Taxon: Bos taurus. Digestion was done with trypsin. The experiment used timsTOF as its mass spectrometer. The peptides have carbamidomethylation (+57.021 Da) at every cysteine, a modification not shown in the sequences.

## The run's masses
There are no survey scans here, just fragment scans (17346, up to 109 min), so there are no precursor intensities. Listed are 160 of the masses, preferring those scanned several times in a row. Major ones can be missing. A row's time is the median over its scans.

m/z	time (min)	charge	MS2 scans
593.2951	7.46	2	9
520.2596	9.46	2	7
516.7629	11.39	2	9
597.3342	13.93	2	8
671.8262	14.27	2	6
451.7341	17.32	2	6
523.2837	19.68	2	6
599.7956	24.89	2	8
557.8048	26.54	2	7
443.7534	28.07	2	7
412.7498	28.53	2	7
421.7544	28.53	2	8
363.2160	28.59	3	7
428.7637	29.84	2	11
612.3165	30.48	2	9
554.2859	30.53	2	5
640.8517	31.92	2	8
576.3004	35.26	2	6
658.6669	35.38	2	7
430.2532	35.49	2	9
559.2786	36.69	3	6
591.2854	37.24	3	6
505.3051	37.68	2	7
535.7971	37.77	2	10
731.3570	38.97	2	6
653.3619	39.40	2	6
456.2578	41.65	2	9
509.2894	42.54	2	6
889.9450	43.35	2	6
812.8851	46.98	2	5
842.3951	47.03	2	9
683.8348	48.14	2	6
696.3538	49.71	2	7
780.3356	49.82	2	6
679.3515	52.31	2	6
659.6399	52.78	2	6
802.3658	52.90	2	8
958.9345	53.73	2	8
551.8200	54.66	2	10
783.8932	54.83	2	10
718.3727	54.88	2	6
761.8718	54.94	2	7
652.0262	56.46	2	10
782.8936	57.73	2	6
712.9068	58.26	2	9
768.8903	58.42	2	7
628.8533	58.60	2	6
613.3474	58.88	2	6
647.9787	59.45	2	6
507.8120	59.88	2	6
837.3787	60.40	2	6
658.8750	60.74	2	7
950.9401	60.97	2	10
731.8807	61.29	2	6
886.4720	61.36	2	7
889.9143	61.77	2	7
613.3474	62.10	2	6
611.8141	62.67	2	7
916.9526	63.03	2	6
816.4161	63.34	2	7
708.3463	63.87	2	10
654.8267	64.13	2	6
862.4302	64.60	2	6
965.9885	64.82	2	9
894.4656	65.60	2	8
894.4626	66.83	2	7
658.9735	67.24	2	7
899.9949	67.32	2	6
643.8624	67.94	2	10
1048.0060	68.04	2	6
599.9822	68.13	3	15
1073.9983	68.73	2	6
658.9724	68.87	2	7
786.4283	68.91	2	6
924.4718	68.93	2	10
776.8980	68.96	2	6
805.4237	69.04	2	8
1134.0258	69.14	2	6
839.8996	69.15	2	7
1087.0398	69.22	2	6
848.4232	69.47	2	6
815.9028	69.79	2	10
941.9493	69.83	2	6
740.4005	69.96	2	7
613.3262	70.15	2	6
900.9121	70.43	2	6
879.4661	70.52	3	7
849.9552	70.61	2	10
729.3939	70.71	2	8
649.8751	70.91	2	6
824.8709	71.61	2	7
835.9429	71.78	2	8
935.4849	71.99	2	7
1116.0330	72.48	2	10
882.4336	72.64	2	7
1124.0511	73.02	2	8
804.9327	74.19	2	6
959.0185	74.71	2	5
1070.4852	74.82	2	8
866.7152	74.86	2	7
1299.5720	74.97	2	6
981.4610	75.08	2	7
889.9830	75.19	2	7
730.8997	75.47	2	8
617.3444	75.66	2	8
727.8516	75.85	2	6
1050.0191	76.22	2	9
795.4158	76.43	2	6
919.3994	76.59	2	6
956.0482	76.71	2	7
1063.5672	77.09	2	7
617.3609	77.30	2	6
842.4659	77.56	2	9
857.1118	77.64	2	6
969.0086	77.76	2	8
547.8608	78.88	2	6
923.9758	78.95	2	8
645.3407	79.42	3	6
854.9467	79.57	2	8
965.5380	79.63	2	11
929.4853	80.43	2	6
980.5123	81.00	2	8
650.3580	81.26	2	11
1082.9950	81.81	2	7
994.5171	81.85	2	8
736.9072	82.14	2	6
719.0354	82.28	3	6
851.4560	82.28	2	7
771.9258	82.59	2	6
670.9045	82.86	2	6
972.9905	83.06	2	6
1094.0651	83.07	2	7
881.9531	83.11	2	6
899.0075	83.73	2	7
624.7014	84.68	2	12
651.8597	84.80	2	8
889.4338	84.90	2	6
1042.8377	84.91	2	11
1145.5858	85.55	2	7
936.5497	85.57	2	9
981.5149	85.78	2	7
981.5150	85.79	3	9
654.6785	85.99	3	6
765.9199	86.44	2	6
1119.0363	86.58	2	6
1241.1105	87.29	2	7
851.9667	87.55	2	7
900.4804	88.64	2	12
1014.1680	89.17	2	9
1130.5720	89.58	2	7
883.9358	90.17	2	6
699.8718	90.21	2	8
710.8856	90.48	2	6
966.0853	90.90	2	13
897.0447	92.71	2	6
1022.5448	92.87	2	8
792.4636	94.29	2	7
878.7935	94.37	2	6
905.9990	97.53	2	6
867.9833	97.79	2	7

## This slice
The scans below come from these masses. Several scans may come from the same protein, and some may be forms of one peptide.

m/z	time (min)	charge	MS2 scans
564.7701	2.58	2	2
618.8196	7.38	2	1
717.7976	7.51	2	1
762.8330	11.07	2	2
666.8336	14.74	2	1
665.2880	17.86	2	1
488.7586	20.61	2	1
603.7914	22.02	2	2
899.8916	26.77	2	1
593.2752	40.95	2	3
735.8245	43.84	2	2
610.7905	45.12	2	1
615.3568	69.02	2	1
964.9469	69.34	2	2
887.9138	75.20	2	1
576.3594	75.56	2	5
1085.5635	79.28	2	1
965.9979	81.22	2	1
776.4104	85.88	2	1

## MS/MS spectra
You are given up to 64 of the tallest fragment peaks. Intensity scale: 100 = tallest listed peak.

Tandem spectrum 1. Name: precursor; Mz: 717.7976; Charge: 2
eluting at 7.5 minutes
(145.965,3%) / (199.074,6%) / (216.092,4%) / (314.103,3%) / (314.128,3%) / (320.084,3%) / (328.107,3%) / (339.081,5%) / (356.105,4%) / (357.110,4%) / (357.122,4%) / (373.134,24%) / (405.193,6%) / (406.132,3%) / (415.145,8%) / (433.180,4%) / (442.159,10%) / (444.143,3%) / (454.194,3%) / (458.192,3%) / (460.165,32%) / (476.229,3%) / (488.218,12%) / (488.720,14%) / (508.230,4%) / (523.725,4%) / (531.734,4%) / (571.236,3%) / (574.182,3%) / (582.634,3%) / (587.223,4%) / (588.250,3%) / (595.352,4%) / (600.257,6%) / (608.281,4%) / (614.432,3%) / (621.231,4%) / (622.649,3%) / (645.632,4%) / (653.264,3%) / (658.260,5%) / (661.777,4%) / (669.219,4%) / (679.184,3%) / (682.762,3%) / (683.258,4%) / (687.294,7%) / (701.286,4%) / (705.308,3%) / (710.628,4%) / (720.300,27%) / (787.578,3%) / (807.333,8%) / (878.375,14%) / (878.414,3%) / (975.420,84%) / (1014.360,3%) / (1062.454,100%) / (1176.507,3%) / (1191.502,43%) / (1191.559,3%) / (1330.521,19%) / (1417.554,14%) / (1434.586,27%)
Potential peptides: {"NEESPASDEAEEK": 0.99}
Source protein: Non-histone chromosomal protein HMG-14 (HMGN1, P02316)
What each peak is:
1062.454: y10
975.420: y9
1191.502: y11
460.165: b4
1434.586: prec
720.300: y6
373.134: b3
488.720: y9++ isotope
878.375: y8
488.218: y9++
442.159: b4-H2O
807.333: y7
405.193: y3
531.734: y10++
356.105: b3-NH3
588.250: y5-NH3
571.236: internal-PASDEA
476.229: y4

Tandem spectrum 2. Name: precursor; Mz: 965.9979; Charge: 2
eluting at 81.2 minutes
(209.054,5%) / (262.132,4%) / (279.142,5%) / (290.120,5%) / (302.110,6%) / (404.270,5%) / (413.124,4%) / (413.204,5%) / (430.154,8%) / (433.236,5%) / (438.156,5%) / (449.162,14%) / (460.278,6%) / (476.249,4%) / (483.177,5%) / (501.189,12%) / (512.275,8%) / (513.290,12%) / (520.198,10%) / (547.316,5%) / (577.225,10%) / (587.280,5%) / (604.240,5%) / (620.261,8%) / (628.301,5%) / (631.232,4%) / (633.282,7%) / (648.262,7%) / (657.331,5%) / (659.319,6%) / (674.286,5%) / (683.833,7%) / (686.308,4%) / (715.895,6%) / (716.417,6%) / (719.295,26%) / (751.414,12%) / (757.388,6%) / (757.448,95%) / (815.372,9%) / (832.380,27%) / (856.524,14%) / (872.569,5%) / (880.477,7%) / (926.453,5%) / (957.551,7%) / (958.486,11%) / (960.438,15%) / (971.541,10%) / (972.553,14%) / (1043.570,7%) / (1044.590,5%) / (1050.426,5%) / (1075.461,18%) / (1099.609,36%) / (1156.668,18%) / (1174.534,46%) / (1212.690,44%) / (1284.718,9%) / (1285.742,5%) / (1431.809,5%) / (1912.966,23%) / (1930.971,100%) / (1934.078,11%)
Potential peptides: {"AQDDAFALQDVPLSSVVR": 0.99}
Source protein: Large ribosomal subunit protein uL11m (MRPL11, Q2YDI0)
What each peak is:
1930.971: prec
757.448: y7
1174.534: b11
1212.690: y11
1099.609: y10
832.380: b8
719.295: b7
1075.461: b10
960.438: b9
856.524: y8
449.162: internal-DDAF
751.414: y14++
501.189: b5
971.541: y9
815.372: b8-NH3
430.154: b4
620.261: a6
648.262: b6
460.278: y4
715.895: y13++
547.316: y5
483.177: b5-H2O
413.124: b4-NH3
631.232: b6-NH3

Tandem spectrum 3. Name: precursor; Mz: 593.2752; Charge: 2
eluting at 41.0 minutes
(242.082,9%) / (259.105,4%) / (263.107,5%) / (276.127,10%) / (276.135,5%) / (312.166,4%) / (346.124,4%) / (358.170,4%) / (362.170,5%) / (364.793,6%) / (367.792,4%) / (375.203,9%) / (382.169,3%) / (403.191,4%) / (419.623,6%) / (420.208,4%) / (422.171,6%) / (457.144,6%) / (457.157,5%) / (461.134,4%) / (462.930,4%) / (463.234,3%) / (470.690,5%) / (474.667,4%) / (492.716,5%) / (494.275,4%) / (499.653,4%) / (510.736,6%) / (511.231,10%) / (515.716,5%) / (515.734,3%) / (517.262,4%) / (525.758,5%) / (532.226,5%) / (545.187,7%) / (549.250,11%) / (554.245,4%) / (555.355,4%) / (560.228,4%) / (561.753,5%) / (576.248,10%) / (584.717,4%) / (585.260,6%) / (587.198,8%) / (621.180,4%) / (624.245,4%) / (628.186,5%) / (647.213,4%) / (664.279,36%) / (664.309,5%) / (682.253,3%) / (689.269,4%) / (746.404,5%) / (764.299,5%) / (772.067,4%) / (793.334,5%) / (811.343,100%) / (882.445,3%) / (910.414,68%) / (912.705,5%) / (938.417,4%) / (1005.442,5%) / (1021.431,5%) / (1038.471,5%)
Potential peptides: {"FQVFDEDTGK": 0.99}
Source protein: Desmoglein 2 (DSG2, A0AAA9RYG1)
What each peak is:
811.343: y7
910.414: y8
664.279: y6
549.250: y5
511.231: y9-NH3++
375.203: b3
510.736: y9-H2O++
1021.431: b9-H2O
1038.471: y9
362.170: internal-VFD
793.334: y7-H2O
532.226: y5-NH3
276.135: b2
259.105: b2-NH3
420.208: y4
358.170: b3-NH3
346.124: internal-EDT

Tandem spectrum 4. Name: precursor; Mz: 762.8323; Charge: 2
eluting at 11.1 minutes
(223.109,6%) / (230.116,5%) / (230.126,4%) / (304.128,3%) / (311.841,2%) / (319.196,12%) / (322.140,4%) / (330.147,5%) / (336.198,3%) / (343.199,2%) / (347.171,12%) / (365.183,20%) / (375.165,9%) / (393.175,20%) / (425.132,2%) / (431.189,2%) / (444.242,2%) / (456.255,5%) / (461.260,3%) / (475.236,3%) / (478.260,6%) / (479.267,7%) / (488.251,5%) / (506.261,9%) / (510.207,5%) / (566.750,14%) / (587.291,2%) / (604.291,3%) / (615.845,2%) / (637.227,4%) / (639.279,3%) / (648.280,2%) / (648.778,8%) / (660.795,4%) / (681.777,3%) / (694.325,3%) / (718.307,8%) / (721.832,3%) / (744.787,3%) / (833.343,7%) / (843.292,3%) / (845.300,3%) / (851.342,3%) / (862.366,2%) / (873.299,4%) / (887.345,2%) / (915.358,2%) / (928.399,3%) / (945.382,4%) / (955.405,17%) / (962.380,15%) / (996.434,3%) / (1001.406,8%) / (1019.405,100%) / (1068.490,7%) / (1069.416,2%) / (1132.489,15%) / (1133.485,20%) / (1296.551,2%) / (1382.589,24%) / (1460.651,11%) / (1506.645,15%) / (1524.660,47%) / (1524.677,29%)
Potential peptides: {"AASYIGEDDM(+15.99)HTAK": 0.99}
Source protein: Desmoglein 2 (DSG2, A0AAA9RYG1)
What each peak is:
1019.405: y9
1524.660: prec
1382.589: y12
1133.485: y10 isotope
365.183: a4
393.175: b4
955.405: y9-CH4SO
962.380: y8
1132.489: y10
566.750: y10++
319.196: y3
375.165: b4-H2O
506.261: b5
833.343: y7
1068.490: y10-CH4SO
456.255: y4
488.251: b5-H2O
510.207: y9++
322.140: internal-ASY
304.128: internal-ASY-H2O
639.279: y11-H2O++
1069.416: b10
648.280: y11++

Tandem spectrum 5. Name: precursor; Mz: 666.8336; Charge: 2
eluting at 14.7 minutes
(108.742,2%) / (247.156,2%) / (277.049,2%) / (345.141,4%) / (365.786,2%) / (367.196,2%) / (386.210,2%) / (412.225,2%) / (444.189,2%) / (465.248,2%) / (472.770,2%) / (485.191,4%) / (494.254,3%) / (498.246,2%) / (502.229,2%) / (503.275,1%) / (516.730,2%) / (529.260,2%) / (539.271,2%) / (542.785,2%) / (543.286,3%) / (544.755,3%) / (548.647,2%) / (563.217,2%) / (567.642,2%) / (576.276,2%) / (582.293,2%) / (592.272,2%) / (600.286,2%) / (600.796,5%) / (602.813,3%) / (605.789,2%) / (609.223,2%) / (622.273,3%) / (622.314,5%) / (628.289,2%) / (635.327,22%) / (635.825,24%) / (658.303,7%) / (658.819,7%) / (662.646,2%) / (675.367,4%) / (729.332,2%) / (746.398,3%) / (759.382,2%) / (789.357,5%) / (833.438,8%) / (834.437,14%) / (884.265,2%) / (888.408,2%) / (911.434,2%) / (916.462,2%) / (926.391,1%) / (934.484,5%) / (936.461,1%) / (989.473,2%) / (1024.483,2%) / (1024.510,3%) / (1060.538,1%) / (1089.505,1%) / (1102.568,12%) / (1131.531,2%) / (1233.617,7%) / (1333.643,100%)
Potential peptides: {"ETPATSAATVEQK": 0.99}
Source protein: Family with sequence similarity 234 member B (FAM234B, F1N5E1)
What each peak is:
1102.568: y11
833.438: y8
658.303: b7
934.484: y9
675.367: y6
543.286: y11-NH3++
494.254: y10-H2O++
746.398: y7
729.332: b8
542.785: y11-H2O++
911.434: b10-H2O
386.210: y3-H2O
916.462: y9-H2O
503.275: y4

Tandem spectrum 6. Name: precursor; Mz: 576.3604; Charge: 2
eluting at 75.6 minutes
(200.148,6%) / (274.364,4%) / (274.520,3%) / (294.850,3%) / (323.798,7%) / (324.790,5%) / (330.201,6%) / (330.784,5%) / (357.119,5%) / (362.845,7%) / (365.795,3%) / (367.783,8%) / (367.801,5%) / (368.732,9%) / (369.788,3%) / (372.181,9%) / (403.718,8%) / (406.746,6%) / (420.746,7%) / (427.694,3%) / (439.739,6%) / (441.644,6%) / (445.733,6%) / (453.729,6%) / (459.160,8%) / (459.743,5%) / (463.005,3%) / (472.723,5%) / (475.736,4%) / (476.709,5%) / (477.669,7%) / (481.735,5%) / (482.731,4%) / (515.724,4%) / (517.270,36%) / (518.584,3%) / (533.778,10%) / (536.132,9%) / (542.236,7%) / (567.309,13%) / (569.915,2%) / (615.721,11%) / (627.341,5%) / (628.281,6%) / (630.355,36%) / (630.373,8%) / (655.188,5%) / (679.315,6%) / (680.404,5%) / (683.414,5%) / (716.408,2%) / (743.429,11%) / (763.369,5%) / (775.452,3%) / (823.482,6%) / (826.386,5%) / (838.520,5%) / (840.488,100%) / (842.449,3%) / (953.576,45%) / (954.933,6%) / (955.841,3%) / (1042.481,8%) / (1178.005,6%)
Potential peptides: {"VVLPLLGADVR": 0.99}
Source protein: Desmoglein 2 (DSG2, A0AAA9RYG1)
What each peak is:
840.488: y8
953.576: y9
630.355: y6
517.270: y5
567.309: internal-PLLGAD
743.429: y7
372.181: y3-NH3
420.746: y8++

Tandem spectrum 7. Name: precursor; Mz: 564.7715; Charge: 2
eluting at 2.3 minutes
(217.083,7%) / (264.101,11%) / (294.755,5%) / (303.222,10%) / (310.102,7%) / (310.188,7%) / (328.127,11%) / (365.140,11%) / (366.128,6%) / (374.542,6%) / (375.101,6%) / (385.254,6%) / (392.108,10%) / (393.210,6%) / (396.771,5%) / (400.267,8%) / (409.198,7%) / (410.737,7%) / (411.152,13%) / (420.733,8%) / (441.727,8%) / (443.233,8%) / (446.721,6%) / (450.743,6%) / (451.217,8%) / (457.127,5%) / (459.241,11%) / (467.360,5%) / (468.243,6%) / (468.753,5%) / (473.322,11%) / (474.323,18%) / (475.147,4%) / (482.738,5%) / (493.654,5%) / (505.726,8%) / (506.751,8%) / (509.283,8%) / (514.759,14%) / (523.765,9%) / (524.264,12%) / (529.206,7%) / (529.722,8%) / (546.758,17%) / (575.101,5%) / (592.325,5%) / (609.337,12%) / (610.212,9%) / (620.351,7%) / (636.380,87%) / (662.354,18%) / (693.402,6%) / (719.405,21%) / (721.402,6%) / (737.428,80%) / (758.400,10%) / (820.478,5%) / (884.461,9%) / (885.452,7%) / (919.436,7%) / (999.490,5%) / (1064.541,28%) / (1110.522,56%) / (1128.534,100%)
Potential peptides: {"EDM(+15.99)TYAVRK": 0.99}
Source protein: Serine/arginine-rich splicing factor 1 (SRSF1, Q0VCY7)
What each peak is:
1128.534: prec
636.380: y5
737.428: y6
473.322: y4
392.108: b3
884.461: y7
217.083: a2
385.254: y3-NH3
999.490: y8
475.147: b4-H2O

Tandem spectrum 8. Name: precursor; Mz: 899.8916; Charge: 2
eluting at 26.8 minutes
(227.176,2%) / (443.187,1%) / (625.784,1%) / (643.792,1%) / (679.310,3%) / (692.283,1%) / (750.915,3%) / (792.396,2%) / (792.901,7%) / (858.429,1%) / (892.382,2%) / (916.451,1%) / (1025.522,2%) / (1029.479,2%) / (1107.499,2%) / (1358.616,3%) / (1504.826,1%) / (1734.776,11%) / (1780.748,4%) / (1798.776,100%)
Potential peptides: {"KM(+15.99)DDSVGCLETAEEAK": 0.60}
Source protein: Myosin-9 (MYH9, F1MQ37), if the peptide is right
What each peak is:
1798.776: prec
1107.499: y10
692.283: b6

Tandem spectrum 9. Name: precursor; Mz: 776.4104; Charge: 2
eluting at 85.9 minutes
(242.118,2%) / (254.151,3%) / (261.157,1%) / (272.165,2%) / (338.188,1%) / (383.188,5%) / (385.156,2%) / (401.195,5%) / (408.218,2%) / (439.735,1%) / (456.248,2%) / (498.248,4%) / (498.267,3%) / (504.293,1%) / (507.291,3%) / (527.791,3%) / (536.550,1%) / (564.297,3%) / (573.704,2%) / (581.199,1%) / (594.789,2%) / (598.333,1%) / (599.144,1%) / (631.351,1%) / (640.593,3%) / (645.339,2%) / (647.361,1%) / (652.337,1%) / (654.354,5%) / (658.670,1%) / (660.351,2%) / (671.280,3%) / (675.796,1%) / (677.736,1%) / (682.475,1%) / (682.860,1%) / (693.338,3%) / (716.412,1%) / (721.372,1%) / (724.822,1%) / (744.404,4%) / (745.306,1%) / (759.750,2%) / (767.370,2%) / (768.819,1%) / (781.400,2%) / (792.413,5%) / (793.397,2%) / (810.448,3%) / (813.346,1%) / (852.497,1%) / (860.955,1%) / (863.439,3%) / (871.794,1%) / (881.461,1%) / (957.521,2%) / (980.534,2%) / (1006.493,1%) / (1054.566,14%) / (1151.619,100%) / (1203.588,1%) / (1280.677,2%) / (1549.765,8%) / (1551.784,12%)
Potential peptides: {"GITEPPFGVFVFNK": 0.99}
Source protein: Desmoglein 2 (DSG2, A0AAA9RYG1)
What each peak is:
1151.619: y10
1054.566: y9
383.188: b4-H2O
654.354: y5
498.248: b5
527.791: y9++
507.291: y4
810.448: y7
498.267: internal-PPFGV
254.151: b3-H2O
408.218: y3
272.165: b3
781.400: b8-H2O
645.339: internal-PPFGVF
1280.677: y11
957.521: y8
682.860: y12-NH3++
261.157: y2

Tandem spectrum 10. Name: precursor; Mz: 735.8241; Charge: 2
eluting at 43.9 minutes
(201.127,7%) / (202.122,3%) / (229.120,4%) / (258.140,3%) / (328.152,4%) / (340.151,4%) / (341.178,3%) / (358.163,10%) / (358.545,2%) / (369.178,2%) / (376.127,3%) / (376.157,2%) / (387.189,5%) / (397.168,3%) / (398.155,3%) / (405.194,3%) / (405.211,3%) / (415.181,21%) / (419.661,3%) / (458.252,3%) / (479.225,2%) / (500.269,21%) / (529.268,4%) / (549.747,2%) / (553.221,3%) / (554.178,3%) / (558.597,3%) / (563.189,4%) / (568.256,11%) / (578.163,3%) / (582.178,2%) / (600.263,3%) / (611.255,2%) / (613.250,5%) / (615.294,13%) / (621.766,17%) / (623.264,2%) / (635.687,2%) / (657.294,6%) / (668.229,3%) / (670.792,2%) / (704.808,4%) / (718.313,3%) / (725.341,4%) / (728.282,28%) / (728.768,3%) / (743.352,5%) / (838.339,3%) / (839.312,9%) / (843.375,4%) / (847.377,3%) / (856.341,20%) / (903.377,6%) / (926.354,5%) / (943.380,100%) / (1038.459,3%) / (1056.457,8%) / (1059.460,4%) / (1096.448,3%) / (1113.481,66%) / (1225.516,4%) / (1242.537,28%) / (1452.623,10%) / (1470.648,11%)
Potential peptides: {"DLEGLSQCYEEK": 0.99}
Source protein: Myosin-9 (MYH9, F1MQ37)
What each peak is:
943.380: y7
1113.481: y9
728.282: y5
1242.537: y10
415.181: b4
856.341: y6
621.766: y10++
615.294: b6
568.256: y4
358.163: b3
839.312: y6-NH3
1056.457: y8
201.127: a2
903.377: b8
387.189: y3-H2O
743.352: b7
613.250: y10-NH3++
926.354: y7-NH3
1225.516: y10-NH3
340.151: b3-H2O
229.120: b2
725.341: b7-H2O
376.127: internal-SQC
397.168: b4-H2O
838.339: y6-H2O
1096.448: y9-NH3
258.140: y2-H2O
405.194: y3
1038.459: y8-H2O

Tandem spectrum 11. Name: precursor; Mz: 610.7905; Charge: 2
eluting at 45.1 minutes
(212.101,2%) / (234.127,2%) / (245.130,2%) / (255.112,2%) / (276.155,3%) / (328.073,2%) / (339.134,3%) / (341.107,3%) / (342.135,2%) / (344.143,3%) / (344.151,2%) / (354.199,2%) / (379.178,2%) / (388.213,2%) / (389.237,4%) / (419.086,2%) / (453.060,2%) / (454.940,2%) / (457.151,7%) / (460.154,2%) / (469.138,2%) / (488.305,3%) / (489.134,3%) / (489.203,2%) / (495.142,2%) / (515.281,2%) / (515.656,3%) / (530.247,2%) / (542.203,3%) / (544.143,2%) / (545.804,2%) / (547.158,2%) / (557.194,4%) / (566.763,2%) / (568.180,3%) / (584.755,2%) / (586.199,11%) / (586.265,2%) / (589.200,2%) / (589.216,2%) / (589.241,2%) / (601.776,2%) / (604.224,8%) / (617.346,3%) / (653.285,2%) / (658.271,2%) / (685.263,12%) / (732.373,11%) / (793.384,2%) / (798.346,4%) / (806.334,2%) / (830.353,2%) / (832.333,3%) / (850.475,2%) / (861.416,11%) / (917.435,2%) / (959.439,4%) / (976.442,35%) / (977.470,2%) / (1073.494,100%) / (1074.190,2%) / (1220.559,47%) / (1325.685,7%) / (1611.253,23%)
Potential peptides: {"FPDEDEVLEK": 0.99}
Source protein: Eukaryotic translation initiation factor 2 subunit 2 (EIF2S2, Q5E9D0)
What each peak is:
1073.494: y9
1220.559: prec
976.442: y8
685.263: internal-PDEDEV
732.373: y6
586.199: internal-PDEDE
861.416: y7
604.224: b5
457.151: internal-PDED
389.237: y3
617.346: y5
276.155: y2
488.305: y4
832.333: b7
344.143: internal-DEV
245.130: b2
601.776: prec-H2O++

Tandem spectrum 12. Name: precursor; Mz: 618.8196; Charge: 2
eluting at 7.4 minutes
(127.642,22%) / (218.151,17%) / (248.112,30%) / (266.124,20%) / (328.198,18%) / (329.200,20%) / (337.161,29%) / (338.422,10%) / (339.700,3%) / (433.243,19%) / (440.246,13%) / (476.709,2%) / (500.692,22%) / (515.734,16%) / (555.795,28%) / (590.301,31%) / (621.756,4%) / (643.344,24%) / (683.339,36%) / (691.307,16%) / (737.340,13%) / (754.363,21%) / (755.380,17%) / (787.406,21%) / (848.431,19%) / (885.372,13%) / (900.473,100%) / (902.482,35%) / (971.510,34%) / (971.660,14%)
Potential peptides: {"GAHAPQELSQAK": 0.99}
Source protein: Hypermethylated in cancer 2 protein (HIC2, E1BDC0)
What each peak is:
900.473: y8
971.510: y9
590.301: y11++
248.112: b3-H2O
337.161: b4
266.124: b3
433.243: y4
328.198: y3-H2O
218.151: y2
691.307: b7

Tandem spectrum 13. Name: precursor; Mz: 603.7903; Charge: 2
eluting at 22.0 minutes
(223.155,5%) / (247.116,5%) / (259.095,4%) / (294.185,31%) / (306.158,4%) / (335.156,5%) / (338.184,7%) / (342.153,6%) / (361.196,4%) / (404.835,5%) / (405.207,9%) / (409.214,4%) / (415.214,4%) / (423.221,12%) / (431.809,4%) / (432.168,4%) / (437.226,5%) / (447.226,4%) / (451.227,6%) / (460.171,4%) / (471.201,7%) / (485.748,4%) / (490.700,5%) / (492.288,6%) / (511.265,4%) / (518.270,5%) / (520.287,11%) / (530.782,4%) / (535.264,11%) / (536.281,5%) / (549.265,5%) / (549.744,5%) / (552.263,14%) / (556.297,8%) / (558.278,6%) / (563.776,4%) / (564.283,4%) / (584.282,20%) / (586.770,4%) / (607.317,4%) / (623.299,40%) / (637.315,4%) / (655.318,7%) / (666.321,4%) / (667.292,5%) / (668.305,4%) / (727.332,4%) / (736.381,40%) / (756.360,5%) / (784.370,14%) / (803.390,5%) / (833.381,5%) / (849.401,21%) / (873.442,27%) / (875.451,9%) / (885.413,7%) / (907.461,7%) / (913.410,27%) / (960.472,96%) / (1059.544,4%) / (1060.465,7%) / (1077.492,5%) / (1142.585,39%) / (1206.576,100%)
Potential peptides: {"M(+15.99)VSHLAEEFK": 0.99}
Source protein: Heat shock-related 70 kDa protein 2 (HSPA2, P34933)
What each peak is:
1206.576: prec
960.472: y8
736.381: y6
623.299: y5
294.185: y2
913.410: b8
873.442: y7
849.401: b8-CH4SO
584.282: b5
552.263: y4
784.370: b7
423.221: y3
520.287: b5-CH4SO
405.207: y3-H2O
885.413: a8
471.201: b4
655.318: b6
1060.465: b9
451.227: internal-HLAE
437.226: y7++
409.214: internal-SHLA
1059.544: y9
637.315: b6-H2O

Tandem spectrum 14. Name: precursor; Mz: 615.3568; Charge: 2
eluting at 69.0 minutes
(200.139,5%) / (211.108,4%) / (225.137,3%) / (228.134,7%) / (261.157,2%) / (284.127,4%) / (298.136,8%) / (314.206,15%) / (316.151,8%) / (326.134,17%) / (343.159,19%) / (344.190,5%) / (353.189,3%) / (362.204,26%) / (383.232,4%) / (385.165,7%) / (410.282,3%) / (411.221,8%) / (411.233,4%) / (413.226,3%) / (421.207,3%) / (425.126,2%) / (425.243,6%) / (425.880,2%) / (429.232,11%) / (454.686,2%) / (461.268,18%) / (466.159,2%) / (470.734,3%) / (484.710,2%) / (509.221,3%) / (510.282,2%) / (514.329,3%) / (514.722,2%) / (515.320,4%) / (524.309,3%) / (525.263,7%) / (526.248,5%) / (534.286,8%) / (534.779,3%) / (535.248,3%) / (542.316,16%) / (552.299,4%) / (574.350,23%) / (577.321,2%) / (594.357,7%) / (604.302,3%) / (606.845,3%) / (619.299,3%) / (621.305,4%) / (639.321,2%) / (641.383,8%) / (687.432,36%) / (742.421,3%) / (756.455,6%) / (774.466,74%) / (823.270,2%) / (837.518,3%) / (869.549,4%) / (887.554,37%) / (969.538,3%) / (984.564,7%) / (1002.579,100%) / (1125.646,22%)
Potential peptides: {"NLDLSIIVTNK": 0.99}
Source protein: Desmoglein 2 (DSG2, A0AAA9RYG1)
What each peak is:
1002.579: y9
774.466: y7
887.554: y8
687.432: y6
362.204: y3
574.350: y5
343.159: b3
461.268: y4
326.134: b3-NH3
314.206: internal-LSI
429.232: internal-LDLS
298.136: internal-DLS-H2O
316.151: internal-DLS
228.134: b2
525.263: b5-H2O
984.564: y9-H2O
756.455: y7-H2O
200.139: a2
526.248: b5-NH3
344.190: y3-H2O
869.549: y8-H2O
211.108: b2-NH3
969.538: b9
606.845: prec-NH3++
639.321: b6-NH3
261.157: y2

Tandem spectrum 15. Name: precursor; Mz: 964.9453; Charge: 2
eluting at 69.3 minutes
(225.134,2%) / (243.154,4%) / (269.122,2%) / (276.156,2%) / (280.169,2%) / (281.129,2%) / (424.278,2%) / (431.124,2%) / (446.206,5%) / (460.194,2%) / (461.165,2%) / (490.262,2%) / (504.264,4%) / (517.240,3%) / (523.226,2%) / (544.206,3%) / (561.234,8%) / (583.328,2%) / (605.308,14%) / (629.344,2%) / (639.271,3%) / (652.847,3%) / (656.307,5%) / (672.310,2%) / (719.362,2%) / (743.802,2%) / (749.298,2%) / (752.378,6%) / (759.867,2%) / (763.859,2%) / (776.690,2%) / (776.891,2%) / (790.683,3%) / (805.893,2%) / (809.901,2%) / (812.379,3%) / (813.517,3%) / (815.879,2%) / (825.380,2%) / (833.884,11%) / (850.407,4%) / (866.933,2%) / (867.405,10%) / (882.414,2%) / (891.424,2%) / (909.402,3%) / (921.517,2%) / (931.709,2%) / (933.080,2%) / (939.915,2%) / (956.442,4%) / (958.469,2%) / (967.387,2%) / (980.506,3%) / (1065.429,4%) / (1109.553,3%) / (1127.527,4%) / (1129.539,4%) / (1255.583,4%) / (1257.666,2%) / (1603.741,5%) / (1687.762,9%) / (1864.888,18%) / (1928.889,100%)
Potential peptides: {"LQGM(+15.99)DIQM(+15.99)IDFTDIEK": 0.99}
Source protein: Uterine milk protein (P46201)
What each peak is:
1928.889: prec
605.308: y5
867.405: y7
1687.762: y14
561.234: b5
752.378: y6
446.206: b4
656.307: b6-H2O
1127.527: y9
504.264: y4
956.442: prec-NH3++
1255.583: y10
980.506: y8
544.206: b5-NH3
815.879: y13++
276.156: y2

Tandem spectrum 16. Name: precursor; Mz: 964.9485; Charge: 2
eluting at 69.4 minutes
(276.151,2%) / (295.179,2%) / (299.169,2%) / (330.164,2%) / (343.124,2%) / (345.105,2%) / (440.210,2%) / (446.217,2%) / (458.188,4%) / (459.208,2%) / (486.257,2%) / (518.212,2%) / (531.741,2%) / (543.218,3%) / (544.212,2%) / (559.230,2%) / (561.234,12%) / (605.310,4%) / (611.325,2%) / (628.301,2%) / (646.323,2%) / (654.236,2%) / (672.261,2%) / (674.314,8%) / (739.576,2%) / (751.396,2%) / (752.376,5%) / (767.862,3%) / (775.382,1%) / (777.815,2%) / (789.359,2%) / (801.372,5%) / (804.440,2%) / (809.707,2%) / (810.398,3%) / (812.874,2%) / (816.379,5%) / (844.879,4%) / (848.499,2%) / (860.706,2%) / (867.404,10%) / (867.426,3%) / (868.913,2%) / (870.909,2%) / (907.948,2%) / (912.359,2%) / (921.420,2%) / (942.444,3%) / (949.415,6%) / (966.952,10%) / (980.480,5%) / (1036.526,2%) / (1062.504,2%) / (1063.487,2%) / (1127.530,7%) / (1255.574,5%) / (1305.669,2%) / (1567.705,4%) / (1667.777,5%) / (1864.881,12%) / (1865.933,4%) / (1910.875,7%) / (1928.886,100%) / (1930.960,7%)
The same precursor as scan 15 and at about the same time. The peaks in common include scan 15's b5, y2, y5, y6, y7, y9 and y10.
Potential peptides: {"LQGM(+15.99)DIQM(+15.99)IDFTDIEK": 0.99}
Source protein: Uterine milk protein (P46201)
What each peak is:
1928.886: prec
561.234: b5
867.404: y7
674.314: b6
1127.530: y9
949.415: b8
1255.574: y10
752.376: y6
980.480: y8
605.310: y5
543.218: b5-H2O
544.212: b5-NH3
1062.504: b9
486.257: y4-H2O
276.151: y2
459.208: internal-TDIE
299.169: b3
628.301: y10++
330.164: internal-TDI
646.323: a6

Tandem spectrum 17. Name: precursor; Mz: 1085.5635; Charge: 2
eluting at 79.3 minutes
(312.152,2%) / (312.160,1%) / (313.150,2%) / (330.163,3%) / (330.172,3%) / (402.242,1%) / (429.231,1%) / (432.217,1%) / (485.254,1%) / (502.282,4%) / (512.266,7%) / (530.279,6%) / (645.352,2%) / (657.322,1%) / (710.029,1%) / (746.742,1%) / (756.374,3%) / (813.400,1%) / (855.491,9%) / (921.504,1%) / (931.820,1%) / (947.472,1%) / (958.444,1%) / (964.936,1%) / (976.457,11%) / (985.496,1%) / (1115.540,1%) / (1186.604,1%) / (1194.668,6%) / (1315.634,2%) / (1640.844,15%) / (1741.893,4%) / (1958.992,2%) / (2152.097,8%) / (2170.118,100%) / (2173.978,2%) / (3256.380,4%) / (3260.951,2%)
Potential peptides: {"LSEVTPEGYPLEPLGALEQK": 0.99}
Source protein: Family with sequence similarity 234 member B (FAM234B, F1N5E1)
What each peak is:
2170.118: prec
1640.844: y15
976.457: b9
855.491: y8
512.266: b5-H2O
1194.668: y11
530.279: b5
502.282: a5
1741.893: y16
330.163: b3
756.374: b7
645.352: y6
312.152: b3-H2O
1315.634: b12
813.400: b8
429.231: b4
985.496: y18++
657.322: internal-PEGYPL
958.444: b9-H2O
1186.604: b11

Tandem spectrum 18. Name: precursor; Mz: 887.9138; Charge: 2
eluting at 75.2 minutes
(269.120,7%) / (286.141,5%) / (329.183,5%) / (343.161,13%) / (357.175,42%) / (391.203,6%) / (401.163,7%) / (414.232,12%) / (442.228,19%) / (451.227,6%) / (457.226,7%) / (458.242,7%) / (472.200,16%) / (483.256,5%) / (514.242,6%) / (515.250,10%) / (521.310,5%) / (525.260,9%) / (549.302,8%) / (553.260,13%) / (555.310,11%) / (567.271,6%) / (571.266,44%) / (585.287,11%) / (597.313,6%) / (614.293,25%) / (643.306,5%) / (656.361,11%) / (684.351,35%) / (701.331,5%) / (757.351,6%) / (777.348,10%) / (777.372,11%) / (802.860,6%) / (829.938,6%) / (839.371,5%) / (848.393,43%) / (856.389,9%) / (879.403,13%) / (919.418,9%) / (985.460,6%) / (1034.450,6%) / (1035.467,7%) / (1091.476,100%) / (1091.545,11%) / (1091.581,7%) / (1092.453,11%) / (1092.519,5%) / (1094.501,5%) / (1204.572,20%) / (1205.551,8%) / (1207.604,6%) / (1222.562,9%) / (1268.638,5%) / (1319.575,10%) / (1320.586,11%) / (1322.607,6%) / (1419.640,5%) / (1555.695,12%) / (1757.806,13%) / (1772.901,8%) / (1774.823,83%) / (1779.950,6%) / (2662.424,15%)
Potential peptides: {"VAGEVDIGDAAYYFER": 0.99}
Source protein: Tumor-associated calcium signal transducer 2 (TACSTD2, F1MSN2)
What each peak is:
1091.476: y9
1774.823: prec
571.266: b6
848.393: y6
357.175: b4
684.351: b7
614.293: y4
1204.572: y10
553.260: b6-H2O
879.403: prec-NH3++
1320.586: y11 isotope
656.361: a7
777.348: y5
1319.575: y11
856.389: b9
919.418: y7
401.163: internal-GEVD
457.226: internal-EVDI
802.860: y14++
1034.450: y8
451.227: y3
701.331: y12-NH3++

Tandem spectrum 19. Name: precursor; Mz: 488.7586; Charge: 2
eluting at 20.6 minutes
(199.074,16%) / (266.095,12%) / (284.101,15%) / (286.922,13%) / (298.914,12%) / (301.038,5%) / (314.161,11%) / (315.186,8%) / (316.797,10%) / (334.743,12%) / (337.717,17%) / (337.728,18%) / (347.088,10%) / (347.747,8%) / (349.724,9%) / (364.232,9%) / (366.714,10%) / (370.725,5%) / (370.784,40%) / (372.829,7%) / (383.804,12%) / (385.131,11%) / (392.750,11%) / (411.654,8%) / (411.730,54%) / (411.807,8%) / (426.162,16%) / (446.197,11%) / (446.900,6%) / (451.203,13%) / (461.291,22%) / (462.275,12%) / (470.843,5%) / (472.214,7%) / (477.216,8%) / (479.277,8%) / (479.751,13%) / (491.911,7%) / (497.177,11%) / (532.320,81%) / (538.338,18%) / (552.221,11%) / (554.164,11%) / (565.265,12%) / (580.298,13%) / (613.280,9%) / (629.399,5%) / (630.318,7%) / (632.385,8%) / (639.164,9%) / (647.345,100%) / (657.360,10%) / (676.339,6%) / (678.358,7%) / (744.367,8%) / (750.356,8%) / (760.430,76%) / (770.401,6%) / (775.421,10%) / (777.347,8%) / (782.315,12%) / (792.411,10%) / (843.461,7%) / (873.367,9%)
Potential peptides: {"DTLDAWKK": 0.95}
Source protein: DnaJ heat shock protein family (Hsp40) member C13 (DNAJC13, A0AAA9SZH0)
What each peak is:
647.345: y5
532.320: y4
760.430: y6
461.291: y3
199.074: b2-H2O
479.751: prec-H2O++
843.461: y7-H2O
630.318: y5-NH3

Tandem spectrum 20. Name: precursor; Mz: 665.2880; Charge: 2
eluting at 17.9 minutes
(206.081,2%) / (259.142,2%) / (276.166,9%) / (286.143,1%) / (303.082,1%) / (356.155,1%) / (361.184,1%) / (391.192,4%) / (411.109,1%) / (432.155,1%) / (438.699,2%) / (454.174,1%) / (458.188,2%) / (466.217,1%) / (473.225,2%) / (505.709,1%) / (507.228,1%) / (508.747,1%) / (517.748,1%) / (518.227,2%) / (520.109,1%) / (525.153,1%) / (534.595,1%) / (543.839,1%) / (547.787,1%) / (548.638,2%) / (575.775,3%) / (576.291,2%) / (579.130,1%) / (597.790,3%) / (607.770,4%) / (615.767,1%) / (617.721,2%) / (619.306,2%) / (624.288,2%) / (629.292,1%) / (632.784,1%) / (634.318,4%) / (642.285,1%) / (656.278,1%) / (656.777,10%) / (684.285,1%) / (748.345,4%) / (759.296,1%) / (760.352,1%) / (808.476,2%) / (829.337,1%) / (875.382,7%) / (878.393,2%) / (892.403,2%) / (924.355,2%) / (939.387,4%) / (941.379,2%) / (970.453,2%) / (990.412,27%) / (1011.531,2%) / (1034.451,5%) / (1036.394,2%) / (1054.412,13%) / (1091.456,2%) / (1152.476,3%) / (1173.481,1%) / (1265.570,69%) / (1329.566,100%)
Potential peptides: {"DYM(+15.99)RELDDTR": 0.99}
Source protein: Myosin-9 (MYH9, F1MQ37)
What each peak is:
1329.566: prec
990.412: b8-CH4SO
1054.412: b8
656.777: prec-NH3++
276.166: y2
875.382: b7-CH4SO
1034.451: y8-NH3
748.345: y6
607.770: y9++
939.387: b7
391.192: y3
575.775: y9-CH4SO++
259.142: y2-NH3
1036.394: b8-H2O
619.306: y5
1091.456: b9-CH4SO
656.278: prec-H2O++

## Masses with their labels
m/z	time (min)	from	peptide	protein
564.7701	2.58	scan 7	EDM(+15.99)TYAVRK	SRSF1
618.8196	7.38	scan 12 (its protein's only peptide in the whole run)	GAHAPQELSQAK	HIC2 (rests on one peptide)
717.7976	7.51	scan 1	NEESPASDEAEEK	HMGN1
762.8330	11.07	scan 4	AASYIGEDDM(+15.99)HTAK	DSG2
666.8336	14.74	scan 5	ETPATSAATVEQK	FAM234B
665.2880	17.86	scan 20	DYM(+15.99)RELDDTR	MYH9
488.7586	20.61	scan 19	DTLDAWKK	DNAJC13
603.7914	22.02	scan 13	M(+15.99)VSHLAEEFK	HSPA2
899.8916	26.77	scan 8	KM(+15.99)DDSVGCLETAEEAK (uncertain)	MYH9, if the peptide is right
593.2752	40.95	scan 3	FQVFDEDTGK	DSG2
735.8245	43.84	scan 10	DLEGLSQCYEEK	MYH9
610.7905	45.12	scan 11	FPDEDEVLEK	EIF2S2
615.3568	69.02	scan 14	NLDLSIIVTNK	DSG2
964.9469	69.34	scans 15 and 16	LQGM(+15.99)DIQM(+15.99)IDFTDIEK	Uterine milk protein (P46201)
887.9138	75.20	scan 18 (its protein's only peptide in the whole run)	VAGEVDIGDAAYYFER	TACSTD2 (rests on one peptide)
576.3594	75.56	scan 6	VVLPLLGADVR	DSG2
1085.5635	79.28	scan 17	LSEVTPEGYPLEPLGALEQK	FAM234B
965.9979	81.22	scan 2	AQDDAFALQDVPLSSVVR	MRPL11
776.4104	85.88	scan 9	GITEPPFGVFVFNK	DSG2

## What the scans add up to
- Scans 3, 4, 6, 9 and 14: 5 peptides of Desmoglein 2 (DSG2, A0AAA9RYG1). These scans cover residues 174-187, 428-438, 494-503, 816-826 and 930-943 of its 1269 residues.
- Scans 5 and 17: 2 peptides of Family with sequence similarity 234 member B (FAM234B, F1N5E1). These scans cover residues 75-94 and 480-492 of its 701 residues.
- Scans 10 and 20: 2 peptides of Myosin-9 (MYH9, F1MQ37). These scans cover residues 1393-1404 and 1649-1658 of its 1965 residues. Scan 8 may belong here too.